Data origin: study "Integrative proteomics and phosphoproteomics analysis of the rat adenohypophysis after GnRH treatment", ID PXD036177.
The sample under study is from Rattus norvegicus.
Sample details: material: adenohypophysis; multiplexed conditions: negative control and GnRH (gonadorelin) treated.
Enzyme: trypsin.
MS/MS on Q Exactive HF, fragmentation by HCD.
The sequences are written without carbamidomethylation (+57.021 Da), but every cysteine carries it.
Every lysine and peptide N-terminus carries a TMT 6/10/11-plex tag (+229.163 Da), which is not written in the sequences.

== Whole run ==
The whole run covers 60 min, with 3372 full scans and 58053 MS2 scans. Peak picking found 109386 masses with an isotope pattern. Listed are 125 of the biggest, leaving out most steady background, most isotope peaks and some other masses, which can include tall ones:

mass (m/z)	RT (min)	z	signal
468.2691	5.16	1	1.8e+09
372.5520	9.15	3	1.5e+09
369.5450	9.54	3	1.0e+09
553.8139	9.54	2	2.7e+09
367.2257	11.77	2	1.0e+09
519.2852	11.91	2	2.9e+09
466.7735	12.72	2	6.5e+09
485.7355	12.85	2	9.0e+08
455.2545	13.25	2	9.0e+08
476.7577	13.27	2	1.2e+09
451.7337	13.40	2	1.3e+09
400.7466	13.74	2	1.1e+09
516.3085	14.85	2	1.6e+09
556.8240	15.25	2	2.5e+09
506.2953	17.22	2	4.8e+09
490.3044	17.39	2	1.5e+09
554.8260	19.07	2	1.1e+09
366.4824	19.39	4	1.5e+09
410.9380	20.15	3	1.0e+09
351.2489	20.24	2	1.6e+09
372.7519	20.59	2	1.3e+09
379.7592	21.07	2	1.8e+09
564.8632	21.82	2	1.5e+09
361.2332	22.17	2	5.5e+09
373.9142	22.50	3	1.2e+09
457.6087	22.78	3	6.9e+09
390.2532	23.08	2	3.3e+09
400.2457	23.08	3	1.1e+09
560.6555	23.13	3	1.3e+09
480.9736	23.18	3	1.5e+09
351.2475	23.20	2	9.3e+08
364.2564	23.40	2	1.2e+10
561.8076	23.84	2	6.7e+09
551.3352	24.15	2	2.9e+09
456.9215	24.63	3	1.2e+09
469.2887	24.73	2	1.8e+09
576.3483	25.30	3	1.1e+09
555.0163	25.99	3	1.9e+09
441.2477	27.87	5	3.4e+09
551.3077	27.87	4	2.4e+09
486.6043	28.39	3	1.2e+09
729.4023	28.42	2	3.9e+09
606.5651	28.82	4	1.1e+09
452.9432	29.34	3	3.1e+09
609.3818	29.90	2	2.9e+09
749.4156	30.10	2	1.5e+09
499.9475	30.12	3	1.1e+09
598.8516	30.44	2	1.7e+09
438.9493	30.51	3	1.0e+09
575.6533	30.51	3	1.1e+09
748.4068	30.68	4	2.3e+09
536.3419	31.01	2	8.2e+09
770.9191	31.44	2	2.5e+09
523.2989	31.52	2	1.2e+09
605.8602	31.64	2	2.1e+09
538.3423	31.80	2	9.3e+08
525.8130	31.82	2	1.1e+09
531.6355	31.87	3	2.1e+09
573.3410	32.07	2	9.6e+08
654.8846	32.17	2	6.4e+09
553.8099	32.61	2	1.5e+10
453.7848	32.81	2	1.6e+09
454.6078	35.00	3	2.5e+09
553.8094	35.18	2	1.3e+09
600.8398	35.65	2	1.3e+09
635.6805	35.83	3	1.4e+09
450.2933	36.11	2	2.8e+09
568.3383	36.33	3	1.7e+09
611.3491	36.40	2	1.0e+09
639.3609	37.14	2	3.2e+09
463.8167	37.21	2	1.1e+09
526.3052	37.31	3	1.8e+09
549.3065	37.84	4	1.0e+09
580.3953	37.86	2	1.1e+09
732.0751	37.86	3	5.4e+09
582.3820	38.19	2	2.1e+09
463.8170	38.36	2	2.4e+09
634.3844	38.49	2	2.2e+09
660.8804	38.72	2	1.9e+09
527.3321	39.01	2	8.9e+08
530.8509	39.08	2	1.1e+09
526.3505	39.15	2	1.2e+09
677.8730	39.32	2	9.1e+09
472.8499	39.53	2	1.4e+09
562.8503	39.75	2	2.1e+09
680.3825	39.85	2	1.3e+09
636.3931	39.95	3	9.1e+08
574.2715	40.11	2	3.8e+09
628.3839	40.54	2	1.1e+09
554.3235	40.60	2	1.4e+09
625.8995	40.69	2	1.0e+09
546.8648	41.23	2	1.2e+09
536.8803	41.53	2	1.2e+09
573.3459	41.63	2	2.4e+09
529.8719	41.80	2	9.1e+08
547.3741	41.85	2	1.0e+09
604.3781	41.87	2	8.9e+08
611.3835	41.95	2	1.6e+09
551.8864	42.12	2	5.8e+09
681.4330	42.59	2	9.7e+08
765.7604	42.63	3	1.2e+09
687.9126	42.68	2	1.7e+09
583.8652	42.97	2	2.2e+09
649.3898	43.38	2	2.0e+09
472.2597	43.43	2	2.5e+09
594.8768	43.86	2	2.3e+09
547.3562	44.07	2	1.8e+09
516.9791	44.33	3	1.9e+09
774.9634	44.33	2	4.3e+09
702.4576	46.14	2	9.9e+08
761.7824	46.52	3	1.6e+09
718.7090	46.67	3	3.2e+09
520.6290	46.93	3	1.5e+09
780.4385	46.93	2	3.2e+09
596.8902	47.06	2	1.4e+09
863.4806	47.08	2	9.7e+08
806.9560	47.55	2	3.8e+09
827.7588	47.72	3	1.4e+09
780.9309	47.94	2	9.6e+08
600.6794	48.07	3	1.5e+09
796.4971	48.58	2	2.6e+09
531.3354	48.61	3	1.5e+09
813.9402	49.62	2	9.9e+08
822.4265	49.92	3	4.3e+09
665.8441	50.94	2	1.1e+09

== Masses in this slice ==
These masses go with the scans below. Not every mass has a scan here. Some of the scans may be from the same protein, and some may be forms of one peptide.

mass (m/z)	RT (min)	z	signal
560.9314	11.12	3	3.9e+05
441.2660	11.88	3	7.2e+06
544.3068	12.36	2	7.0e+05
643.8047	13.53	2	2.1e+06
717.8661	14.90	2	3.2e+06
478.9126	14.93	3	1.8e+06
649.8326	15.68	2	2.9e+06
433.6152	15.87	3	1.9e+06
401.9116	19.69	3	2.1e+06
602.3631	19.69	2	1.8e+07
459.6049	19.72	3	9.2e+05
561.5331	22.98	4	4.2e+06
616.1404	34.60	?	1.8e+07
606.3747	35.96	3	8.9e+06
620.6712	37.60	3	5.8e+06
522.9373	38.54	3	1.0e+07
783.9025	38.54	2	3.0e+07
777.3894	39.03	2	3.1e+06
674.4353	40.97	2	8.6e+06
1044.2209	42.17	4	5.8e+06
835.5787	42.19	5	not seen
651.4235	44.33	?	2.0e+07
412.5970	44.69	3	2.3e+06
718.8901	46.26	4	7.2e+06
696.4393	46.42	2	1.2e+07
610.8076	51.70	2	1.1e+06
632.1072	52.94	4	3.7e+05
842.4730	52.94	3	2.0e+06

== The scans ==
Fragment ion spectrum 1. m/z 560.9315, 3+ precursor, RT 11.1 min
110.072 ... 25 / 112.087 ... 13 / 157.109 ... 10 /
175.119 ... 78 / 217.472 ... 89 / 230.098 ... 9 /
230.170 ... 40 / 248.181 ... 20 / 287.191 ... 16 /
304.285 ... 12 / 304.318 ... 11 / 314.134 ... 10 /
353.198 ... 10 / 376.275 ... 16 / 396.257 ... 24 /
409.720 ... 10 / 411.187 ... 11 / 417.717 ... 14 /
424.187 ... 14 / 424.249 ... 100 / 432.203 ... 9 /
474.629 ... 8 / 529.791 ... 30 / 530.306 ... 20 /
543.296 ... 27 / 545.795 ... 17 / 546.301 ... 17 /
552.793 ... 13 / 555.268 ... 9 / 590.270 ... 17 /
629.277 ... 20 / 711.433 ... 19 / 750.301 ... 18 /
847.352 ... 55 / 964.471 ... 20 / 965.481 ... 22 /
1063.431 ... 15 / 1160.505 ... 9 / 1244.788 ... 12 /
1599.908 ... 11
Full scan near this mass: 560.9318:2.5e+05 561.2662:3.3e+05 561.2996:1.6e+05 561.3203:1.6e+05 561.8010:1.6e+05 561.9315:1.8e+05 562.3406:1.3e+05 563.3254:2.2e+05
Interpreted peaks:
ion	m/z
y1 +R	175.12
y3 +PC	432.20
y5 +GT	590.27
y6 +C	750.30
y7 +P	847.35
y7 2+	424.19
y9 +SE	1063.43
y11 2+ +PP	629.28
b1 +G	287.19
b2 +H	424.25
b5 2+ +PPS	353.20
b6 2+ +E	417.72
y1-H2O	157.11
a2	396.26
internal PSE	314.13
internal PPSE	411.19
imm. H	110.07
imm. R-NH3	112.09
tag ion	230.17
Best hit: GHPPSEPCGTPCR
Match confidence: high, 99%
Close rivals: -

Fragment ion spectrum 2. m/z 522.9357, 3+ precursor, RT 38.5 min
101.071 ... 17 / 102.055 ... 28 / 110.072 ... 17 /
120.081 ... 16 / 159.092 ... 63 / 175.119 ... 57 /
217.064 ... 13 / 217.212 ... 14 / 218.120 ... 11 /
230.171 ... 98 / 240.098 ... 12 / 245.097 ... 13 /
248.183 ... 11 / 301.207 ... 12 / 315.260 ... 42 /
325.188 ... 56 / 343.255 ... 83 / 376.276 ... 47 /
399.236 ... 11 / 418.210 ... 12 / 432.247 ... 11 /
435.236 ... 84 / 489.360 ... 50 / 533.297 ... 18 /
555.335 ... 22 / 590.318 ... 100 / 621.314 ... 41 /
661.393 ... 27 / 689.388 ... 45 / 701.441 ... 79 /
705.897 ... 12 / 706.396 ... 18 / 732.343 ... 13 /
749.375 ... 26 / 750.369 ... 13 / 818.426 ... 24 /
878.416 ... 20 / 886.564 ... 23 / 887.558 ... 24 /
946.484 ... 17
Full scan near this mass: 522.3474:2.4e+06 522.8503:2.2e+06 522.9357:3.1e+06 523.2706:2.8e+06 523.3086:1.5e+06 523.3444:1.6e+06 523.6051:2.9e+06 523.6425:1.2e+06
Interpreted peaks:
ion	m/z
y1 +R	175.12
y3 +PY	435.24
y3 2+	218.12
y4 +W	621.31
y5 +Q	749.38
y6 +E	878.42
b1 +A	301.21
b2 +M	432.25
b3 +T	533.30
b4 +G	590.32
b5 +V	689.39
b6 +E	818.43
b7 +Q	946.48
y3-NH3	418.21
y5-NH3	732.34
a5	661.39
imm. Q	101.07
imm. E	102.06
imm. W	159.09
tag ion	230.17
Best hit: AMTGVEQWPYR
Match confidence: high, 99%
Close rivals: -

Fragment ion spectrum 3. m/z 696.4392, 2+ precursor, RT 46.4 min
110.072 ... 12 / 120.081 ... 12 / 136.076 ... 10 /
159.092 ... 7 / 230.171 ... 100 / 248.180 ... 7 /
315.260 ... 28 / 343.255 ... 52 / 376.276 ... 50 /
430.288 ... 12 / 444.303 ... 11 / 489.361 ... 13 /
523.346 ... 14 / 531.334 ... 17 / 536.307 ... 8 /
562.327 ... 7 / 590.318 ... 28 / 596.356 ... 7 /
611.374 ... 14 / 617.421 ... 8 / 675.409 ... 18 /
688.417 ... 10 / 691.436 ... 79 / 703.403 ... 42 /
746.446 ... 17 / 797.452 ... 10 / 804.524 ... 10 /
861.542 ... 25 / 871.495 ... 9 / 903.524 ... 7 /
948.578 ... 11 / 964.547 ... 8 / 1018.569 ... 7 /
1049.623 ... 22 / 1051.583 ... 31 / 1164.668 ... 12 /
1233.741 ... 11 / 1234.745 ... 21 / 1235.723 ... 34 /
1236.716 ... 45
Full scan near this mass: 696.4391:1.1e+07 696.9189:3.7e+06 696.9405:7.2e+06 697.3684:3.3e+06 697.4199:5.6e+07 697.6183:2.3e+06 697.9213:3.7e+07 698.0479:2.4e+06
Interpreted peaks:
ion	m/z
y1 +K	376.28
y2 +L	489.36
y3 +Q	617.42
y5 +PF	861.54
y6 +S	948.58
y7 +T	1049.62
b1 +I	343.26
b2 +T	444.30
b3 +S	531.33
b6 +PFQ	903.52
a1	315.26
imm. F	120.08
tag ion	230.17
Best hit: ITSPFQLK
Match confidence: high, 99%
Close rivals: -
Looks chimeric with: LSCLPAFK (2+, m/z 697.42): b2 430.29, y2 523.35, b3 590.32, y4 691.44, b4 703.40, y5 804.52, b6 871.50, y6 964.55, b7 1018.57, y7 1051.58

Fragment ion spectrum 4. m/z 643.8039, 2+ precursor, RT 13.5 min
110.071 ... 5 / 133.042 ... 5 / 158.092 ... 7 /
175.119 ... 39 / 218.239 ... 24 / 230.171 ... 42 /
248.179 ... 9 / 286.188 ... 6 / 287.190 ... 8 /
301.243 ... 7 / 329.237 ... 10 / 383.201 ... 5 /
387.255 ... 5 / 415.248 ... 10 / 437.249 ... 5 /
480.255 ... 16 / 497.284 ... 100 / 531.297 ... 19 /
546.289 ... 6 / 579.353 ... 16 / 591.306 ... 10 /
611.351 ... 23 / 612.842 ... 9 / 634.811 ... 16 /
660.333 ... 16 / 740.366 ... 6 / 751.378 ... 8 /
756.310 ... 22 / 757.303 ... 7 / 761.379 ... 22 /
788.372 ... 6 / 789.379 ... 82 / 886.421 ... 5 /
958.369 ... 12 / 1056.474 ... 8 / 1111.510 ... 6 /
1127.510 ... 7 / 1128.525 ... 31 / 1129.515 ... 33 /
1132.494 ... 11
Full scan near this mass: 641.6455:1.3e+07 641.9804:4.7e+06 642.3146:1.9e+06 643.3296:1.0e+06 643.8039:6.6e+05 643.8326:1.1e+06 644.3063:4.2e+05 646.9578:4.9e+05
Interpreted peaks:
ion	m/z
y1 +R	175.12
y6	756.31
y8 +SD	958.37
b1 +V	329.24
b3 +SD	531.30
b5 +GY	751.38
y1-NH3	158.09
a1	301.24
imm. C(cam)	133.04
tag ion	230.17
Best hit: VSDGYCNSR
Match confidence: high, 98%
Close rivals: -

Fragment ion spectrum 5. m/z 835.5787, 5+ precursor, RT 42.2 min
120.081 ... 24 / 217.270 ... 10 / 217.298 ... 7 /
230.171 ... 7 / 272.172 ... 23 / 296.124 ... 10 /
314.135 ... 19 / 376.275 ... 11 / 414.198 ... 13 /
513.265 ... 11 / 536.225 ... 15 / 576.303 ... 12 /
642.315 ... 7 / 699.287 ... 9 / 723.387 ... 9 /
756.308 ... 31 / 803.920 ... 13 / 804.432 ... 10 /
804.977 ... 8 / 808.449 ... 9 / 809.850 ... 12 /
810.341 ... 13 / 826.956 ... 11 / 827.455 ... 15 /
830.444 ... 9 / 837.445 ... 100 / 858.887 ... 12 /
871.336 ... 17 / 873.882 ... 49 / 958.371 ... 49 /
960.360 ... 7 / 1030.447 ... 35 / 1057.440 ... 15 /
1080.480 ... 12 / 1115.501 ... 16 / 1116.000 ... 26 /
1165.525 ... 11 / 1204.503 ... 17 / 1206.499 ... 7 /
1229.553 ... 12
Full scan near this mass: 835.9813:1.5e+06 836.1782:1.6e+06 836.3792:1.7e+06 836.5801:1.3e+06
Interpreted peaks:
ion	m/z
y4	536.23
y5 +Y	699.29
y6 +G	756.31
y7 +D	871.34
y8 +S	958.37
y9 +V	1057.44
y10 +F	1204.50
y16 2+	858.89
b3 +SMQ	576.30
b12 2+	809.85
b13 2+ +Q	873.88
b16 2+ +PTD	1030.45
b18 2+ +VA	1115.50
b20 2+ +VE	1229.55
internal PTD-H2O	296.12
internal PTD	314.14
internal PSTGA	414.20
internal PSTGAV	513.27
imm. F	120.08
tag ion	230.17
b18 2+ isotope	1116.00
Best hit: SMQPGSDQNHFCQPTDVAVEPSTGAVFVSDGYCNSR
Match confidence: fairly high, 90%
Close rivals: -

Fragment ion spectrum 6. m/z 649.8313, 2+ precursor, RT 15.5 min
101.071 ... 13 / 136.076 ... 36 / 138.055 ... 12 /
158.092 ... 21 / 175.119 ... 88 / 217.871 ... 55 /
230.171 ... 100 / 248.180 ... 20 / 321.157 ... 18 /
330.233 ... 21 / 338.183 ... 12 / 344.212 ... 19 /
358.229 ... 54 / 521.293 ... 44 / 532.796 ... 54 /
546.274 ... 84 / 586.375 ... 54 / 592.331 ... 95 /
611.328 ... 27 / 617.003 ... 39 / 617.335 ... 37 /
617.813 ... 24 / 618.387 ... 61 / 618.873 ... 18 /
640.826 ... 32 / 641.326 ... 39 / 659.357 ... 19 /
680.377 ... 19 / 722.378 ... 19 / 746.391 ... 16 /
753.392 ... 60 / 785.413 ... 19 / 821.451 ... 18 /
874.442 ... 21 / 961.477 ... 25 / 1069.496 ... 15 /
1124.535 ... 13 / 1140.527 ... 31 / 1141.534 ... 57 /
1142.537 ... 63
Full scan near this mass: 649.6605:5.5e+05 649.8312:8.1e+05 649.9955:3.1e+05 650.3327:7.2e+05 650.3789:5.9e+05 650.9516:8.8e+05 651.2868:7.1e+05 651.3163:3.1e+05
Interpreted peaks:
ion	m/z
y1 +R	175.12
y2 +Y	338.18
y6	753.39
b1 +N	344.21
b3 +SD	546.27
b4 +I	659.36
b5 +S	746.39
b6 +Q	874.44
b7 +S	961.48
b8 +Y	1124.54
y1-NH3	158.09
y2-NH3	321.16
precursor-H2O 2+	640.83
precursor-NH3 2+	641.33
imm. Q	101.07
imm. Y	136.08
tag ion	230.17
Best hit: NSDISQSYR
Match confidence: high, 99%
Close rivals: -

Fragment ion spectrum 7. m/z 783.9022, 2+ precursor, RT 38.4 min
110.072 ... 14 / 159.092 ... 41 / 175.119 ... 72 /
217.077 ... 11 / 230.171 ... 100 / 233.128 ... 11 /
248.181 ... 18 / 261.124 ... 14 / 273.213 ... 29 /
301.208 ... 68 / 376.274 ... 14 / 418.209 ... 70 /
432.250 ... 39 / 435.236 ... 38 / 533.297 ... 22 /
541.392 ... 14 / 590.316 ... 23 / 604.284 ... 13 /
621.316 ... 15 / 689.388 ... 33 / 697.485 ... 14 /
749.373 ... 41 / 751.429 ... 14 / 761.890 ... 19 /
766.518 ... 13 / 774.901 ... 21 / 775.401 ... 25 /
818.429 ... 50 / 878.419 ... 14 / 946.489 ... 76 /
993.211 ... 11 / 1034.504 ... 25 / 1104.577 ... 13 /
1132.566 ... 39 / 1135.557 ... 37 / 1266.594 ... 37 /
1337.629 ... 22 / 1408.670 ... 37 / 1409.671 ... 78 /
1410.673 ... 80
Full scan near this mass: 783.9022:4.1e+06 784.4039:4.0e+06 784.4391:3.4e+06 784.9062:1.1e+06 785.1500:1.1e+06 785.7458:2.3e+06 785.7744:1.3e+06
The same neutral mass as scan 2, at another charge and at about the same time. Shared peaks include scan 2's b5, b6, b7, y1, y3, y4, y5 and y6.
Interpreted peaks:
ion	m/z
y1 +R	175.12
y3 +PY	435.24
y4 +W	621.32
y5 +Q	749.37
y6 +E	878.42
y8 +GV	1034.50
y9 +T	1135.56
y10 +M	1266.59
b1 +A	301.21
b2 +M	432.25
b3 +T	533.30
b4 +G	590.32
b5 +V	689.39
b6 +E	818.43
b7 +Q	946.49
b8 +W	1132.57
y3-NH3	418.21
y4-NH3	604.28
a1	273.21
a8	1104.58
precursor-H2O 2+	774.90
internal PY-CO	233.13
internal PY	261.12
imm. W	159.09
tag ion	230.17
precursor-H2O 2+ isotope	775.40
Best hit: AMTGVEQWPYR
Match confidence: high, 99%
Close rivals: -

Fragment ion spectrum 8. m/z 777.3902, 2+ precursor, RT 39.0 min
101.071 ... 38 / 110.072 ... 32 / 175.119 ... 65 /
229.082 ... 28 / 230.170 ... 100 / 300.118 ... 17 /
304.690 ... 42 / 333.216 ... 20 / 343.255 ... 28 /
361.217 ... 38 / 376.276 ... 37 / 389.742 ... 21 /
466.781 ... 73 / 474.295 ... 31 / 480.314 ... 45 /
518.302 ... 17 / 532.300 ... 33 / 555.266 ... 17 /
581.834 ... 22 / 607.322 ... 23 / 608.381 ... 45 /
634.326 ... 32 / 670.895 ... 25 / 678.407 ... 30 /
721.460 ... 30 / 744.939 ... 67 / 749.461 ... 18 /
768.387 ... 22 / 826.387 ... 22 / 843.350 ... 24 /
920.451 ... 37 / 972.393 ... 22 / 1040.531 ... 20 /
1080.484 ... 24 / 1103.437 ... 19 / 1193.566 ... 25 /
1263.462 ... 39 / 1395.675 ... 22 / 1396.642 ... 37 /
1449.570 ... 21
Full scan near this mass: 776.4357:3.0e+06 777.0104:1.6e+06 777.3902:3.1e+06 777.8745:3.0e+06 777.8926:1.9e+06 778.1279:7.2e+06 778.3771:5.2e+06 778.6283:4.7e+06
Interpreted peaks:
ion	m/z
y1 +R	175.12
y5	607.32
y8 +PSE	920.45
y9 +C	1080.48
y10 +L	1193.57
b2 +ML	474.30
b3 +C	634.33
a1	333.22
precursor-H2O 2+	768.39
tag ion	230.17
Best hit: MLCPSESMLTR
Match confidence: high, 99%
Close rivals: -
Looks chimeric with: IHQIGPGMVQQIQSVCMECQGHGER (4+, m/z 777.88): b2 480.31, y5 555.27, b4 721.46, y7 843.35, y8 972.39, y9 1103.44, y10 1263.46, y12 1449.57

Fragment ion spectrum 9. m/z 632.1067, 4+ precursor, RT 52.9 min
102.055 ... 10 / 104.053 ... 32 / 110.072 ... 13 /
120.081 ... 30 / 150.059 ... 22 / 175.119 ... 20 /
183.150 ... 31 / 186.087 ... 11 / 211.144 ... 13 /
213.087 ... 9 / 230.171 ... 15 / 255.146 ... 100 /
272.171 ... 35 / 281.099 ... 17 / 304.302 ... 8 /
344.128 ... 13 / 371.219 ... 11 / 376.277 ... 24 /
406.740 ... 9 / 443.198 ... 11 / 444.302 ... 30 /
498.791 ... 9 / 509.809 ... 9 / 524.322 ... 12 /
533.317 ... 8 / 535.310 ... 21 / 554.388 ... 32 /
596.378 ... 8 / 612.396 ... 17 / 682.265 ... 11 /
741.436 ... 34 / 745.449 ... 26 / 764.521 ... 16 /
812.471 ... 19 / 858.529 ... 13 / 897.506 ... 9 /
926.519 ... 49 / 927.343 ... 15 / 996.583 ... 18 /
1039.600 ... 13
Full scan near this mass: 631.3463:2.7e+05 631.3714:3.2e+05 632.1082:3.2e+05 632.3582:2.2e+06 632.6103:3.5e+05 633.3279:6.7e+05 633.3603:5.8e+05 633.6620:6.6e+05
Interpreted peaks:
ion	m/z
y1 +M	150.06
y2 +M	281.10
b2 +TI	444.30
b4 +PA	612.40
b5 +E	741.44
b6 +A	812.47
b7 +N	926.52
b8 +I	1039.60
internal PDM	344.13
internal PDMV	443.20
internal PVK	554.39
internal PIPVK	764.52
internal PVKPDM	897.51
imm. E	102.06
imm. M	104.05
tag ion	230.17
Best hit: TIPAEANIPIPVKPDMVMM
Match confidence: fairly high, 90%
Close rivals: -

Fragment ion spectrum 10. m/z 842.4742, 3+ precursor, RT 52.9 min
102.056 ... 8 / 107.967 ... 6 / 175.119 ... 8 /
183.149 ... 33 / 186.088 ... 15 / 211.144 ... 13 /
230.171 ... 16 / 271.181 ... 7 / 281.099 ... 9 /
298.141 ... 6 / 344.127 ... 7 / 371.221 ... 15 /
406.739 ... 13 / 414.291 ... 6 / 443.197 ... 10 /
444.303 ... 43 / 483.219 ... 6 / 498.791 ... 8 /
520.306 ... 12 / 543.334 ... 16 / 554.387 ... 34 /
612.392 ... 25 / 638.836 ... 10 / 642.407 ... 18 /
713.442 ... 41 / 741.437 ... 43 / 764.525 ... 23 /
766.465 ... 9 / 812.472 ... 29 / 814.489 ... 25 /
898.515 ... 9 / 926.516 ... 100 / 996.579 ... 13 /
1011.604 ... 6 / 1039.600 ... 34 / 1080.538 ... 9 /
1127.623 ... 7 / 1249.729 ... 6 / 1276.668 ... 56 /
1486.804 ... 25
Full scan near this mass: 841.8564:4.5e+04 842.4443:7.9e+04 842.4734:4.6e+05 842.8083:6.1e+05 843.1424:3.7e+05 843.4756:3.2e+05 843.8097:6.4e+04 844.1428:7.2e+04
The same neutral mass as scan 9, at another charge and at about the same time. The peaks in common include scan 9's b2, b4, b5, b6, b7, b8 and y2.
Interpreted peaks:
ion	m/z
y2 +MM	281.10
y7	1080.54
y9 +PV	1276.67
y9 2+	638.84
y11 +PI	1486.80
b2 +TI	444.30
b4 +PA	612.39
b5 +E	741.44
b6 +A	812.47
b7 +N	926.52
b8 +I	1039.60
b10 +PI	1249.73
a5	713.44
a7	898.52
a8	1011.60
internal IP-CO	183.15
internal AN	186.09
internal IP	211.14
internal PAE	298.14
internal PDM	344.13
internal PDMV	443.20
internal PAEAN	483.22
internal PVK	554.39
internal PIPVK	764.53
internal PVKPD	766.47
imm. E	102.06
tag ion	230.17
Best hit: TIPAEANIPIPVKPDMVMM
Match confidence: high, 99%
Close rivals: -

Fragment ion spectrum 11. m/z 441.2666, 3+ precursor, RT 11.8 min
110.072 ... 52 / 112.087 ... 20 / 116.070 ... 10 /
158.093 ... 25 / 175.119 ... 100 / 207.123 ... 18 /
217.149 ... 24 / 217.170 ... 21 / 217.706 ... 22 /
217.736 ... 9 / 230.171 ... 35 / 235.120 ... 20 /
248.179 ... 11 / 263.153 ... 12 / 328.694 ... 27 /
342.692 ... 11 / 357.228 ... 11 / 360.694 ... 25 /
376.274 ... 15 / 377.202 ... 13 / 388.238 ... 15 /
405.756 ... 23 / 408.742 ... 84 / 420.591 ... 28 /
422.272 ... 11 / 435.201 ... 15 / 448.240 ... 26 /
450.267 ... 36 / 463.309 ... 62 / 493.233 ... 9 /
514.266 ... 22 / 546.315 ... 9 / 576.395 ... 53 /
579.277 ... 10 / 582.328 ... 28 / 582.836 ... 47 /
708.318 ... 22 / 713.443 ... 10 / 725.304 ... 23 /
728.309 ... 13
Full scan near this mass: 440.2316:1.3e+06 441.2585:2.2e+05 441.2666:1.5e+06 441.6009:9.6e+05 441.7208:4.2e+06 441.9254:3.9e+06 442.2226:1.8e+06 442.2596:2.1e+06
Interpreted peaks:
ion	m/z
y1 +R	175.12
y5	493.23
y1-NH3	158.09
imm. R-NH3	112.09
tag ion	230.17
Best hit: KLESSSGR
Match confidence: low, 45%
Close rivals: -

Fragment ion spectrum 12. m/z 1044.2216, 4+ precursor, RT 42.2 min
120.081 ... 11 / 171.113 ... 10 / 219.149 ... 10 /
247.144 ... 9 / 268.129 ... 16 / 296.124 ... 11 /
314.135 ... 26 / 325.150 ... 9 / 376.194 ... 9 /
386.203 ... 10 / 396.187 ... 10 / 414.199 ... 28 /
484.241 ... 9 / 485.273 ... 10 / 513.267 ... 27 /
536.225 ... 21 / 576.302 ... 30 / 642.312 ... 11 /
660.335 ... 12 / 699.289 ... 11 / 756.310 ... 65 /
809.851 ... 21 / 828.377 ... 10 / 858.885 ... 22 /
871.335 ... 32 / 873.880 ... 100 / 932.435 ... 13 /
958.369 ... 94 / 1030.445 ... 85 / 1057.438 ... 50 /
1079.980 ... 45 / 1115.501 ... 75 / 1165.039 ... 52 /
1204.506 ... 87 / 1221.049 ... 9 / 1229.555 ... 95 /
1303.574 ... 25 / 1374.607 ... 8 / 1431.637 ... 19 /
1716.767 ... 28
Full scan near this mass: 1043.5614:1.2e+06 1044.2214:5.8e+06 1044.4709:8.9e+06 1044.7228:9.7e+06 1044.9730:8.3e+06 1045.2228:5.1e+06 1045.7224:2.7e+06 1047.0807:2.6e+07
The same neutral mass as scan 5, in a different charge state and at about the same time. The peaks in common include scan 5's y4, y5, y6, y7, y8, y9, y10 and y16 2+.
Interpreted peaks:
ion	m/z
y3 +NSR	376.19
y4 +C	536.23
y5 +Y	699.29
y6 +G	756.31
y7 +D	871.34
y8 +S	958.37
y9 +V	1057.44
y10 +F	1204.51
y11 +V	1303.57
y12 +A	1374.61
y13 +G	1431.64
y16 +PST	1716.77
y16 2+	858.89
b3 +SMQ	576.30
b7	932.44
b12 2+	809.85
b13 2+ +Q	873.88
b16 2+ +PTD	1030.45
b17 2+ +V	1079.98
b18 2+ +A	1115.50
b19 2+ +V	1165.04
b20 2+ +E	1229.56
b20-NH3 2+	1221.05
internal VA	171.11
internal VF-CO	219.15
internal VF	247.14
internal PTD-H2O	296.12
internal PTD	314.14
internal PSTGA	414.20
internal PTDVA	484.24
internal PSTGAV	513.27
imm. F	120.08
Best hit: SMQPGSDQNHFCQPTDVAVEPSTGAVFVSDGYCNSR
Match confidence: high, 99%
Close rivals: -

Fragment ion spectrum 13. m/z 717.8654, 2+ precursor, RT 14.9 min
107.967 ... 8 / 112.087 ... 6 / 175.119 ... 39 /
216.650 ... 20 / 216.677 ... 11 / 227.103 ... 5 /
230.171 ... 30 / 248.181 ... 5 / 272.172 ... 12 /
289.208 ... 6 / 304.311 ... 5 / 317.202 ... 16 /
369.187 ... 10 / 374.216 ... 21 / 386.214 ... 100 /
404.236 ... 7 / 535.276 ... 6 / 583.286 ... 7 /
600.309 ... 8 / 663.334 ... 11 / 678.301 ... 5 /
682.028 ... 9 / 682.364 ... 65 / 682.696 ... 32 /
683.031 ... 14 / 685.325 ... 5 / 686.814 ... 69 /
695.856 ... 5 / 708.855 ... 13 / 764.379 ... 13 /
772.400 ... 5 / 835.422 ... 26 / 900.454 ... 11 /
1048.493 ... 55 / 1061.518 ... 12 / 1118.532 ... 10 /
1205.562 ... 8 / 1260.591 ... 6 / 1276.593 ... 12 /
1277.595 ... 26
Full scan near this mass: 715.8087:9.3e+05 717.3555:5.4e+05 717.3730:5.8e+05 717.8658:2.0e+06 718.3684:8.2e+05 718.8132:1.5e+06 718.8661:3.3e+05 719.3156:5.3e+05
Interpreted peaks:
ion	m/z
y1 +R	175.12
y3 +AQ	374.22
y5 +PE	600.31
y7 +TA	772.40
y9 +GA	900.45
y11 +SM	1118.53
b1 +S	317.20
b2 +S	404.24
b3 +M	535.28
b5 +GA	663.33
b6 +T	764.38
b7 +A	835.42
b9 +PE	1061.52
y5-NH3	583.29
a1	289.21
precursor-H2O 2+	708.86
imm. R-NH3	112.09
tag ion	230.17
Best hit: SSMGATAPEAQR
Match confidence: high, 99%
Close rivals: -

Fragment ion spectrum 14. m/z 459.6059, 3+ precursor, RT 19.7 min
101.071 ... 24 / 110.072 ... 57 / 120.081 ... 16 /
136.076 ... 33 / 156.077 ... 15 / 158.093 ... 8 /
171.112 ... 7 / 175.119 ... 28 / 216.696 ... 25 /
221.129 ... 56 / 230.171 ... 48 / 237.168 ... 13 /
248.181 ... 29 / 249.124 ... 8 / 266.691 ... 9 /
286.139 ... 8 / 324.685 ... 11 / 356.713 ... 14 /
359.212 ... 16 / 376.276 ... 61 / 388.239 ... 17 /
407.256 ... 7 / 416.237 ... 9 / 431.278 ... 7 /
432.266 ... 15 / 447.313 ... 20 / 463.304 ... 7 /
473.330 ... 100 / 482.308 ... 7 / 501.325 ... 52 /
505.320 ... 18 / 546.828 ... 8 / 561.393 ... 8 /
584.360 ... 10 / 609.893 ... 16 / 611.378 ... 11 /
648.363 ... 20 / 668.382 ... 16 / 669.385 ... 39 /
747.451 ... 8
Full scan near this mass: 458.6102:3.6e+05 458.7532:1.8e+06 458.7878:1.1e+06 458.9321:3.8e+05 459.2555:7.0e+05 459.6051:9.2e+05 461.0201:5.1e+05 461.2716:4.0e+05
Interpreted peaks:
ion	m/z
y1 +K	376.28
y2 +P	473.33
y2 2+	237.17
b2 +SA	388.24
b3 +L	501.33
b4 +M(ox)	648.36
y3-NH3	584.36
y4-NH3 2+	356.71
imm. Q	101.07
tag ion	230.17
Best hit: SALM(ox)QQPK
Match confidence: high, 99%
Close rivals: -

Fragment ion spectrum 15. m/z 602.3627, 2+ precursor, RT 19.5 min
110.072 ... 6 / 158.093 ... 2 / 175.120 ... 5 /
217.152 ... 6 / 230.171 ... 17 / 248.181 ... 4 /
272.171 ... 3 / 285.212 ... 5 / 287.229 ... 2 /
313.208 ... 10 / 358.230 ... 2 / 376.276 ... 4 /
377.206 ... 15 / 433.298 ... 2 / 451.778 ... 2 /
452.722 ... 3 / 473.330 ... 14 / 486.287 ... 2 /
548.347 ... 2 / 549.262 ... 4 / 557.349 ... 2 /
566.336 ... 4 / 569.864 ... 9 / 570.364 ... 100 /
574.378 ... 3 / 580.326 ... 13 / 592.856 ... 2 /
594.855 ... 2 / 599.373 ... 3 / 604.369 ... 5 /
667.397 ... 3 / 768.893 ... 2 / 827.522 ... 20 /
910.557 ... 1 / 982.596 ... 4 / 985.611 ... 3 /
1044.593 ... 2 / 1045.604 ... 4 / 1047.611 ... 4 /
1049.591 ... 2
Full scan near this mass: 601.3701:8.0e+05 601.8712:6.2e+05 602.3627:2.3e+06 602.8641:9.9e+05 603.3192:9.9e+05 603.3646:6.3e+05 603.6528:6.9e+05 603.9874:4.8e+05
Interpreted peaks:
ion	m/z
y1 +K	376.28
y2 +P	473.33
y3 +T	574.38
y6 +PGV	827.52
b1 +M(ox)	377.21
y3-NH3	557.35
b5-CH4SO	667.40
precursor-CH4SO 2+	570.36
tag ion	230.17
Best hit: M(ox)PGVTPK
Match confidence: high, 99%
Close rivals: -

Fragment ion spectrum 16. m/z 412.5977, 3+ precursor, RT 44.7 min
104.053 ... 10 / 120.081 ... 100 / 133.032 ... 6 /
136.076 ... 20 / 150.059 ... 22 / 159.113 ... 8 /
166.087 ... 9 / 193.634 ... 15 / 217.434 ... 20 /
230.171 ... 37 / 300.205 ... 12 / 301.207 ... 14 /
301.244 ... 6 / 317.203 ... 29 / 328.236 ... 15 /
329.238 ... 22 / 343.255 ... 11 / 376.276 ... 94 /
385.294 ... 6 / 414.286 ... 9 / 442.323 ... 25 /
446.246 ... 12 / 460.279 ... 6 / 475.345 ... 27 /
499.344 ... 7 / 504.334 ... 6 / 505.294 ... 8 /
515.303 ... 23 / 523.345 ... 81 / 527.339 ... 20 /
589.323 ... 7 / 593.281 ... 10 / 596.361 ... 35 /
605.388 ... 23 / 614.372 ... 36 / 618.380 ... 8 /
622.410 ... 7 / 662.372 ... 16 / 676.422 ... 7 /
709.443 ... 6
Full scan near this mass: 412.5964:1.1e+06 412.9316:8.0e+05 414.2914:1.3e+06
Interpreted peaks:
ion	m/z
y1 +K	376.28
y2 +F	523.35
y3 +V	622.41
y4 +S	709.44
b1 +S	317.20
b3 +PL	527.34
b4 +S	614.37
y3-NH3	605.39
b4-H2O	596.36
a3	499.34
imm. F	120.08
tag ion	230.17
Best hit: SPLSVFK
Match confidence: high, 99%
Close rivals: -

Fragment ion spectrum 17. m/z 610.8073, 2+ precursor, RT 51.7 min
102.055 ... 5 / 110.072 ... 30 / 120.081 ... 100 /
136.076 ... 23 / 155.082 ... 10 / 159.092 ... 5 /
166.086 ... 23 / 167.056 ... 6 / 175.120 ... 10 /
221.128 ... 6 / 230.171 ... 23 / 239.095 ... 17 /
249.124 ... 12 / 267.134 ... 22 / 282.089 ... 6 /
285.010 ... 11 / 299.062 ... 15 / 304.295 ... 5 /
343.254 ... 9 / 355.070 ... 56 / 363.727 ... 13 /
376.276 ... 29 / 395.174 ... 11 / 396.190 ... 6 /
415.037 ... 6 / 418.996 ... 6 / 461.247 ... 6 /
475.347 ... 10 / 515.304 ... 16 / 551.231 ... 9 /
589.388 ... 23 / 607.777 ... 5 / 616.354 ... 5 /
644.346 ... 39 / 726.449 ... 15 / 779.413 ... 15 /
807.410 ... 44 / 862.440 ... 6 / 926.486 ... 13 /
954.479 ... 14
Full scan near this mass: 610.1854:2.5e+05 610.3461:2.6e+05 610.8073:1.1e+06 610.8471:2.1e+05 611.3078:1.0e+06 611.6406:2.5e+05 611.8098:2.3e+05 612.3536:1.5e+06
Interpreted peaks:
ion	m/z
y1 +F	166.09
y2 +T	267.13
b1 +I	343.25
b3 +GD	515.30
b4 +E	644.35
b5 +Y	807.41
b6 +F	954.48
y2-H2O	249.12
y3-H2O	396.19
a4	616.35
a5	779.41
a6	926.49
imm. E	102.06
imm. F	120.08
imm. Y	136.08
tag ion	230.17
Best hit: IGDEYFTF
Match confidence: high, 99%
Close rivals: -

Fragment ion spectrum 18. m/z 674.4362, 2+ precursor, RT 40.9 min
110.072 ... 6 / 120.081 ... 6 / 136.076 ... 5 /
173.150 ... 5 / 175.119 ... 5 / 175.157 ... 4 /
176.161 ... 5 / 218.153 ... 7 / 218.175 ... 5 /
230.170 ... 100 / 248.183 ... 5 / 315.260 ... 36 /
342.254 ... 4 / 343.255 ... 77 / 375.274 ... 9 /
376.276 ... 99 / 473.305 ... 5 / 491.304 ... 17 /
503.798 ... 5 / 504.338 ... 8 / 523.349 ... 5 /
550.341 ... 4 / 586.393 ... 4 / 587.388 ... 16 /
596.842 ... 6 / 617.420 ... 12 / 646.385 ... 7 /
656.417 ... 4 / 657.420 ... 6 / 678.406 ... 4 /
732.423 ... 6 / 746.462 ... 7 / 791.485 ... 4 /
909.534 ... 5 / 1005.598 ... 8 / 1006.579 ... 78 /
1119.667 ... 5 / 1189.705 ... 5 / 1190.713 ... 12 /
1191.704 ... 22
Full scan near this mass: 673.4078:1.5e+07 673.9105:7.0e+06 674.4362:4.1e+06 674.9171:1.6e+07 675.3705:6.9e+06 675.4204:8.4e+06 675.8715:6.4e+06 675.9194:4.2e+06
Interpreted peaks:
ion	m/z
y1 +K	376.28
y3 +SS	550.34
y4 +Q	678.41
y5 +L	791.49
b1 +I	343.26
a1	315.26
tag ion	230.17
Best hit: ITLLQSSK
Match confidence: high, 99%
Close rivals: -

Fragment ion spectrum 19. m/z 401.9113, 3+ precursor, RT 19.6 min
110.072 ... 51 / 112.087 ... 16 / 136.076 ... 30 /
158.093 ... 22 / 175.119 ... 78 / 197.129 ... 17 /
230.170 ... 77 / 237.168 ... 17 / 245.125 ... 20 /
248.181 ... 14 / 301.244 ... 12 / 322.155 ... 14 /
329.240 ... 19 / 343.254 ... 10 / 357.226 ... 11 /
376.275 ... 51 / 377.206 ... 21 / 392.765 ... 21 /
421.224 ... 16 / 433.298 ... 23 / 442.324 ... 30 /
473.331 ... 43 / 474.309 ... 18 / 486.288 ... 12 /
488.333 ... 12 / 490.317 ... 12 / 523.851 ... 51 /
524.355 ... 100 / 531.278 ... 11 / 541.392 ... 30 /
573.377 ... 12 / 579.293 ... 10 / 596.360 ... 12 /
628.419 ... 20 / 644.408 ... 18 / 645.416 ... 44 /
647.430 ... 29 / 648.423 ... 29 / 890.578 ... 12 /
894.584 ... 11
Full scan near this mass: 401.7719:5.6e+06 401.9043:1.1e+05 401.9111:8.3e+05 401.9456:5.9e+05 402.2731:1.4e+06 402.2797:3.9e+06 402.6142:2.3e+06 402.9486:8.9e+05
Same neutral mass as scan 15, at another charge and at about the same time. The peaks in common include that scan's b1, y1 and y2.
Interpreted peaks:
ion	m/z
y1 +K	376.28
y2 +P	473.33
y2 2+	237.17
b1 +M(ox)	377.21
b3 +PG	531.28
y5-NH3 2+	357.23
tag ion	230.17
Best hit: M(ox)PGVTPK
Match confidence: fairly high, 90%
Close rivals: -

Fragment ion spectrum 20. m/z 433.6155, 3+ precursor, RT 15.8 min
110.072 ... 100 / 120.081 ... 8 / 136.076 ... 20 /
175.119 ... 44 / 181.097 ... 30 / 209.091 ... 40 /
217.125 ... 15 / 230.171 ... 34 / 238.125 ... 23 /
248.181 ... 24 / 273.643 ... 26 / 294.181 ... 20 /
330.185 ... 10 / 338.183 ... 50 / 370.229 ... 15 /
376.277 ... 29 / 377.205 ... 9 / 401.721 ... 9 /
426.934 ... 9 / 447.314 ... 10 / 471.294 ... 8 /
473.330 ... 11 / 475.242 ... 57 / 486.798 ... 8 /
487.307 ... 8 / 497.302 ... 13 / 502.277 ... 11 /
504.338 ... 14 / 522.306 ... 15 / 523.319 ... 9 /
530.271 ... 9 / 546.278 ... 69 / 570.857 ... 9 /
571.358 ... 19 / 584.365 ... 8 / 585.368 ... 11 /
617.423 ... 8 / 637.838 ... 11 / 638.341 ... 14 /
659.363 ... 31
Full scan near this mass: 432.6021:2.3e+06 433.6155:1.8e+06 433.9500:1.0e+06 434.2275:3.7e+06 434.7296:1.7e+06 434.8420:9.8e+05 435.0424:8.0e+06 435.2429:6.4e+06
Interpreted peaks:
ion	m/z
y1 +K	376.28
y2 +Q	504.34
y3 +I	617.42
y2-NH3	487.31
b2-NH3	497.30
tag ion	230.17
Best hit: RQPAIQK
Match confidence: fairly high, 90%
Close rivals: -

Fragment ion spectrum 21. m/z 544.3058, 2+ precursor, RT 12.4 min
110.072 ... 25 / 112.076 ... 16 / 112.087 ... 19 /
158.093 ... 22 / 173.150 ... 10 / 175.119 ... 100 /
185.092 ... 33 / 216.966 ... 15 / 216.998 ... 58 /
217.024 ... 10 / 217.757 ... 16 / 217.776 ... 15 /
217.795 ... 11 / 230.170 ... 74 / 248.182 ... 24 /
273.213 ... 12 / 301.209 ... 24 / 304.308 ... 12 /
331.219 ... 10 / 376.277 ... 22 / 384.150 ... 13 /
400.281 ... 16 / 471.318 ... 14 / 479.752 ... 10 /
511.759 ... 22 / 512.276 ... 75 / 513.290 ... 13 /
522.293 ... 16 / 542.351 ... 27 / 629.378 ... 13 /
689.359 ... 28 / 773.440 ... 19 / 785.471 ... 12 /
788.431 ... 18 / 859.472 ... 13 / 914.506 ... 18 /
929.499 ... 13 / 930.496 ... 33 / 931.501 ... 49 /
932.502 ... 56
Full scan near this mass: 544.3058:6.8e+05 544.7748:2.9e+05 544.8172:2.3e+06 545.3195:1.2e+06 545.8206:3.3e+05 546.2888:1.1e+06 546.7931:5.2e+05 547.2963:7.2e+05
Interpreted peaks: no ion series assigned
Best hit: no confident match

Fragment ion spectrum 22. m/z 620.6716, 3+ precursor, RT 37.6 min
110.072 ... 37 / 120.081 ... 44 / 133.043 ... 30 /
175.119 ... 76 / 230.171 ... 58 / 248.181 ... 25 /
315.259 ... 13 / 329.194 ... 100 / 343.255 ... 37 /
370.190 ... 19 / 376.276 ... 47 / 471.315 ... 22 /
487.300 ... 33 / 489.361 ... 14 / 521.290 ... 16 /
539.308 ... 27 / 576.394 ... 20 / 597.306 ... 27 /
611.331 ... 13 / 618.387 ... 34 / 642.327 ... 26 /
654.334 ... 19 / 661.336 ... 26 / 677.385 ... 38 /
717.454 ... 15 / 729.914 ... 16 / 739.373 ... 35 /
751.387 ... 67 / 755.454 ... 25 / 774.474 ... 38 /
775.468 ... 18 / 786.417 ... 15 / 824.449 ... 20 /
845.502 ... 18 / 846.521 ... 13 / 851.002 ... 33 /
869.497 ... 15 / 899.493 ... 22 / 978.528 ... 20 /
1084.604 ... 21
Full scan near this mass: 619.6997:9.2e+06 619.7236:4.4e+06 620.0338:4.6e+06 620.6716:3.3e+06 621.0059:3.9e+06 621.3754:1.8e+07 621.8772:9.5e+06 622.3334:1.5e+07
Interpreted peaks:
ion	m/z
y1 +R	175.12
y4 +QVH	539.31
y5 +N(deam)	654.33
y6 +P	751.39
b2 +QY	521.29
b4 +VG	677.39
b5 +F	824.45
b7-H2O	978.53
imm. H	110.07
imm. F	120.08
tag ion	230.17
Best hit: QYVGFATLPN(deam)QVHR
Match confidence: high, 98%
Close rivals: -

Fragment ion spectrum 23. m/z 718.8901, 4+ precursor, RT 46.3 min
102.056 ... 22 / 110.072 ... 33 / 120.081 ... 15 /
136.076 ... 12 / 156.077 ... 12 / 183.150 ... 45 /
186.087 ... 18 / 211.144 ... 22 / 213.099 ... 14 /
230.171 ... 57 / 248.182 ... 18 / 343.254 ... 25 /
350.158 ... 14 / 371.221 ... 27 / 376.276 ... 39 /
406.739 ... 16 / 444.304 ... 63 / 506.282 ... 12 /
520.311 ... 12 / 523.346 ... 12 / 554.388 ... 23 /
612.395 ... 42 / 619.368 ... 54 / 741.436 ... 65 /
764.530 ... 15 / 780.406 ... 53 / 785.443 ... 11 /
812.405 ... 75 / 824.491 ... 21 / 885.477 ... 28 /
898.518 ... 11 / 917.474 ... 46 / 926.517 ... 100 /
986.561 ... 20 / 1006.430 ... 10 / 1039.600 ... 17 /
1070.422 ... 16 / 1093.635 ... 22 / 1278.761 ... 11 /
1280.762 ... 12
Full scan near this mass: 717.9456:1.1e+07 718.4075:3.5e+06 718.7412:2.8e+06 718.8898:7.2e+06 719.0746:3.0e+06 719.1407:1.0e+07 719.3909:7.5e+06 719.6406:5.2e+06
Interpreted peaks:
ion	m/z
y1 +H	156.08
y2 +G	213.10
y3 +H	350.16
y9	1070.42
y12 2+ +PVK	812.41
y14 2+ +PI	917.47
b2 +TI	444.30
b4 +PA	612.40
b5 +E	741.44
b7 +AN	926.52
b8 +I	1039.60
y9-CH4SO	1006.43
y12-CH4SO 2+	780.41
y14-CH4SO 2+	885.48
b3-H2O	523.35
a7	898.52
internal IP-CO	183.15
internal AN	186.09
internal IP	211.14
internal PVK	554.39
internal PIPVK	764.53
imm. E	102.06
imm. H	110.07
tag ion	230.17
Best hit: TIPAEANIPIPVKPDMVM(ox)MHGH
Match confidence: very low, 30%
Close rivals: TIPAEANIPIPVKPDMVMM(ox)HGH (very low, 30%); TIPAEANIPIPVKPDM(ox)VMMHGH (very low, 25%)

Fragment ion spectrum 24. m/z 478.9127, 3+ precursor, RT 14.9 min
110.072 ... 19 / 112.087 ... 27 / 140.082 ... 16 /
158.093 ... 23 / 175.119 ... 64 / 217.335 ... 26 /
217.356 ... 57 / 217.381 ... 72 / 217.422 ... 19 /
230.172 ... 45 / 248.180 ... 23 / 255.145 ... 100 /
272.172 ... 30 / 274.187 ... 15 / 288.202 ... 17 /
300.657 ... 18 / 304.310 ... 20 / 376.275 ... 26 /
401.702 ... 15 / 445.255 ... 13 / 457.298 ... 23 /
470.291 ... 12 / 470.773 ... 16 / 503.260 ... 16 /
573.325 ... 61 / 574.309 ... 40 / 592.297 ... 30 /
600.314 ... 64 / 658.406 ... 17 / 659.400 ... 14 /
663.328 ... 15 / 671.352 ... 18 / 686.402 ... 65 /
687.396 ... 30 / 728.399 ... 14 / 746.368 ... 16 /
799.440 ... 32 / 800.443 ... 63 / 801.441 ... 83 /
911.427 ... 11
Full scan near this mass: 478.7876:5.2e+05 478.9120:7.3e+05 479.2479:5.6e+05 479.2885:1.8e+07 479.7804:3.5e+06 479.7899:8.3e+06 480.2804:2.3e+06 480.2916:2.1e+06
The same neutral mass as scan 13, at another charge and at about the same time. The peaks in common include scan 13's b5, y1 and y5.
Interpreted peaks:
ion	m/z
y1 +R	175.12
y4 +EAQ	503.26
y5 +P	600.31
y5 2+	300.66
y6 +A	671.35
b4	592.30
b5 +A	663.33
y1-NH3	158.09
b6-H2O	746.37
imm. R-NH3	112.09
tag ion	230.17
Best hit: SSMGATAPEAQR
Match confidence: high, 99%
Close rivals: -

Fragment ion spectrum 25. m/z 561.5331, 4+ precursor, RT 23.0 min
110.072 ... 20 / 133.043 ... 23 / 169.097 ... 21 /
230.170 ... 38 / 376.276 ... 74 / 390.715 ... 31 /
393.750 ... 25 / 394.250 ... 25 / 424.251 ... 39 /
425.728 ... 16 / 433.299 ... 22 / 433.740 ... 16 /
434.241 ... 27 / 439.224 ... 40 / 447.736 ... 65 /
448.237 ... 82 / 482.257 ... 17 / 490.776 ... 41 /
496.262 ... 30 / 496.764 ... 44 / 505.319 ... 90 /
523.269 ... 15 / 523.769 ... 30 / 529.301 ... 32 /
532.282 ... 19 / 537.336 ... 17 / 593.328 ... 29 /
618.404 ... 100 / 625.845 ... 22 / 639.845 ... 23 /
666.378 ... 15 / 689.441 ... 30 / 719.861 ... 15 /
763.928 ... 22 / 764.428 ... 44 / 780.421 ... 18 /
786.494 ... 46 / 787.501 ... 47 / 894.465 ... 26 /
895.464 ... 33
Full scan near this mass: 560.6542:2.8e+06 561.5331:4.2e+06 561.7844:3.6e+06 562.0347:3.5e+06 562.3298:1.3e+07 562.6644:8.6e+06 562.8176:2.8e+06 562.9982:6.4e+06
Interpreted peaks:
ion	m/z
y1 +K	376.28
y2 +G	433.30
y3 +C	593.33
b2 +DH	482.26
b9 2+	639.85
b10 2+ +C	719.86
imm. H	110.07
imm. C(cam)	133.04
tag ion	230.17
Best hit: DHAPERPFVCPDCGK
Match confidence: fairly high, 90%
Close rivals: -

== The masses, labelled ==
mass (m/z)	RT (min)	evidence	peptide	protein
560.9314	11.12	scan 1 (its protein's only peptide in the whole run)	GHPPSEPCGTPCR	Smpd1 (rests on one peptide)
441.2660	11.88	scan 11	KLESSSGR (only a guess)	Pam, if the peptide is right
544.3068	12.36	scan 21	not assigned	-
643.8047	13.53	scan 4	VSDGYCNSR	Pam
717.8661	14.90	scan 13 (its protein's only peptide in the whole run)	SSMGATAPEAQR	Zfyve27 (rests on one peptide)
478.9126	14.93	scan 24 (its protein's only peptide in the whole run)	SSMGATAPEAQR	Zfyve27 (rests on one peptide)
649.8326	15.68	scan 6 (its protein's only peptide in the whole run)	NSDISQSYR	Mtss1 (rests on one peptide)
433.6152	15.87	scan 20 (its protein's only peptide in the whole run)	RQPAIQK	Sin3b (rests on one peptide)
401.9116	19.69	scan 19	M(ox)PGVTPK	Pam
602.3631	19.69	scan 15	M(ox)PGVTPK	Pam
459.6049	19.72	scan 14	SALM(ox)QQPK	Pam
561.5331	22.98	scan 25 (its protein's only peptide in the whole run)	DHAPERPFVCPDCGK	Repin1 (rests on one peptide)
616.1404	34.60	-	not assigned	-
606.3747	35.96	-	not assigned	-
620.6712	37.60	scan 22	QYVGFATLPN(deam)QVHR	Septin5
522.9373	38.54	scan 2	AMTGVEQWPYR	Cct3
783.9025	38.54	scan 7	AMTGVEQWPYR	Cct3
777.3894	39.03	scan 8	MLCPSESMLTR	Ctif
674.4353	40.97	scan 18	ITLLQSSK	Ctif
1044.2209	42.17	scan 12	SMQPGSDQNHFCQPTDVAVEPSTGAVFVSDGYCNSR	Pam
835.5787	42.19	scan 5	SMQPGSDQNHFCQPTDVAVEPSTGAVFVSDGYCNSR	Pam
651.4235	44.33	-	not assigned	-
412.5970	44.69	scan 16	SPLSVFK	Pam
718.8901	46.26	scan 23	TIPAEANIPIPVKPDMVM(ox)MHGH (site uncertain)	Pam
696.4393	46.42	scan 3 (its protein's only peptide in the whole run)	ITSPFQLK	Smarca1 (rests on one peptide)
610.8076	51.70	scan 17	IGDEYFTF	Cct3
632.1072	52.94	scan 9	TIPAEANIPIPVKPDMVMM	Pam
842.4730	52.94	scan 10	TIPAEANIPIPVKPDMVMM	Pam

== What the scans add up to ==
- Scans 2, 7 and 17: 2 peptides of T-complex protein 1 subunit gamma (Cct3, Q6P502). These scans cover residues 355-362 and 428-438 of its 545 residues.
- Scans 4, 5, 9, 10, 12, 14, 15, 16, 19 and 23: 7 peptides of Peptidylglycine alpha-amidating monooxygenase (Pam, P14925). These scans cover residues 28-34, 68-74, 345-366, 376-383 and 623-658 of its 976 residues. Scan 11 may belong here too.
- Scans 8 and 18: 2 peptides of Cap binding complex dependent translation initiation factor (Ctif, D3ZD47). These scans cover residues 340-347 and 579-589 of its 623 residues.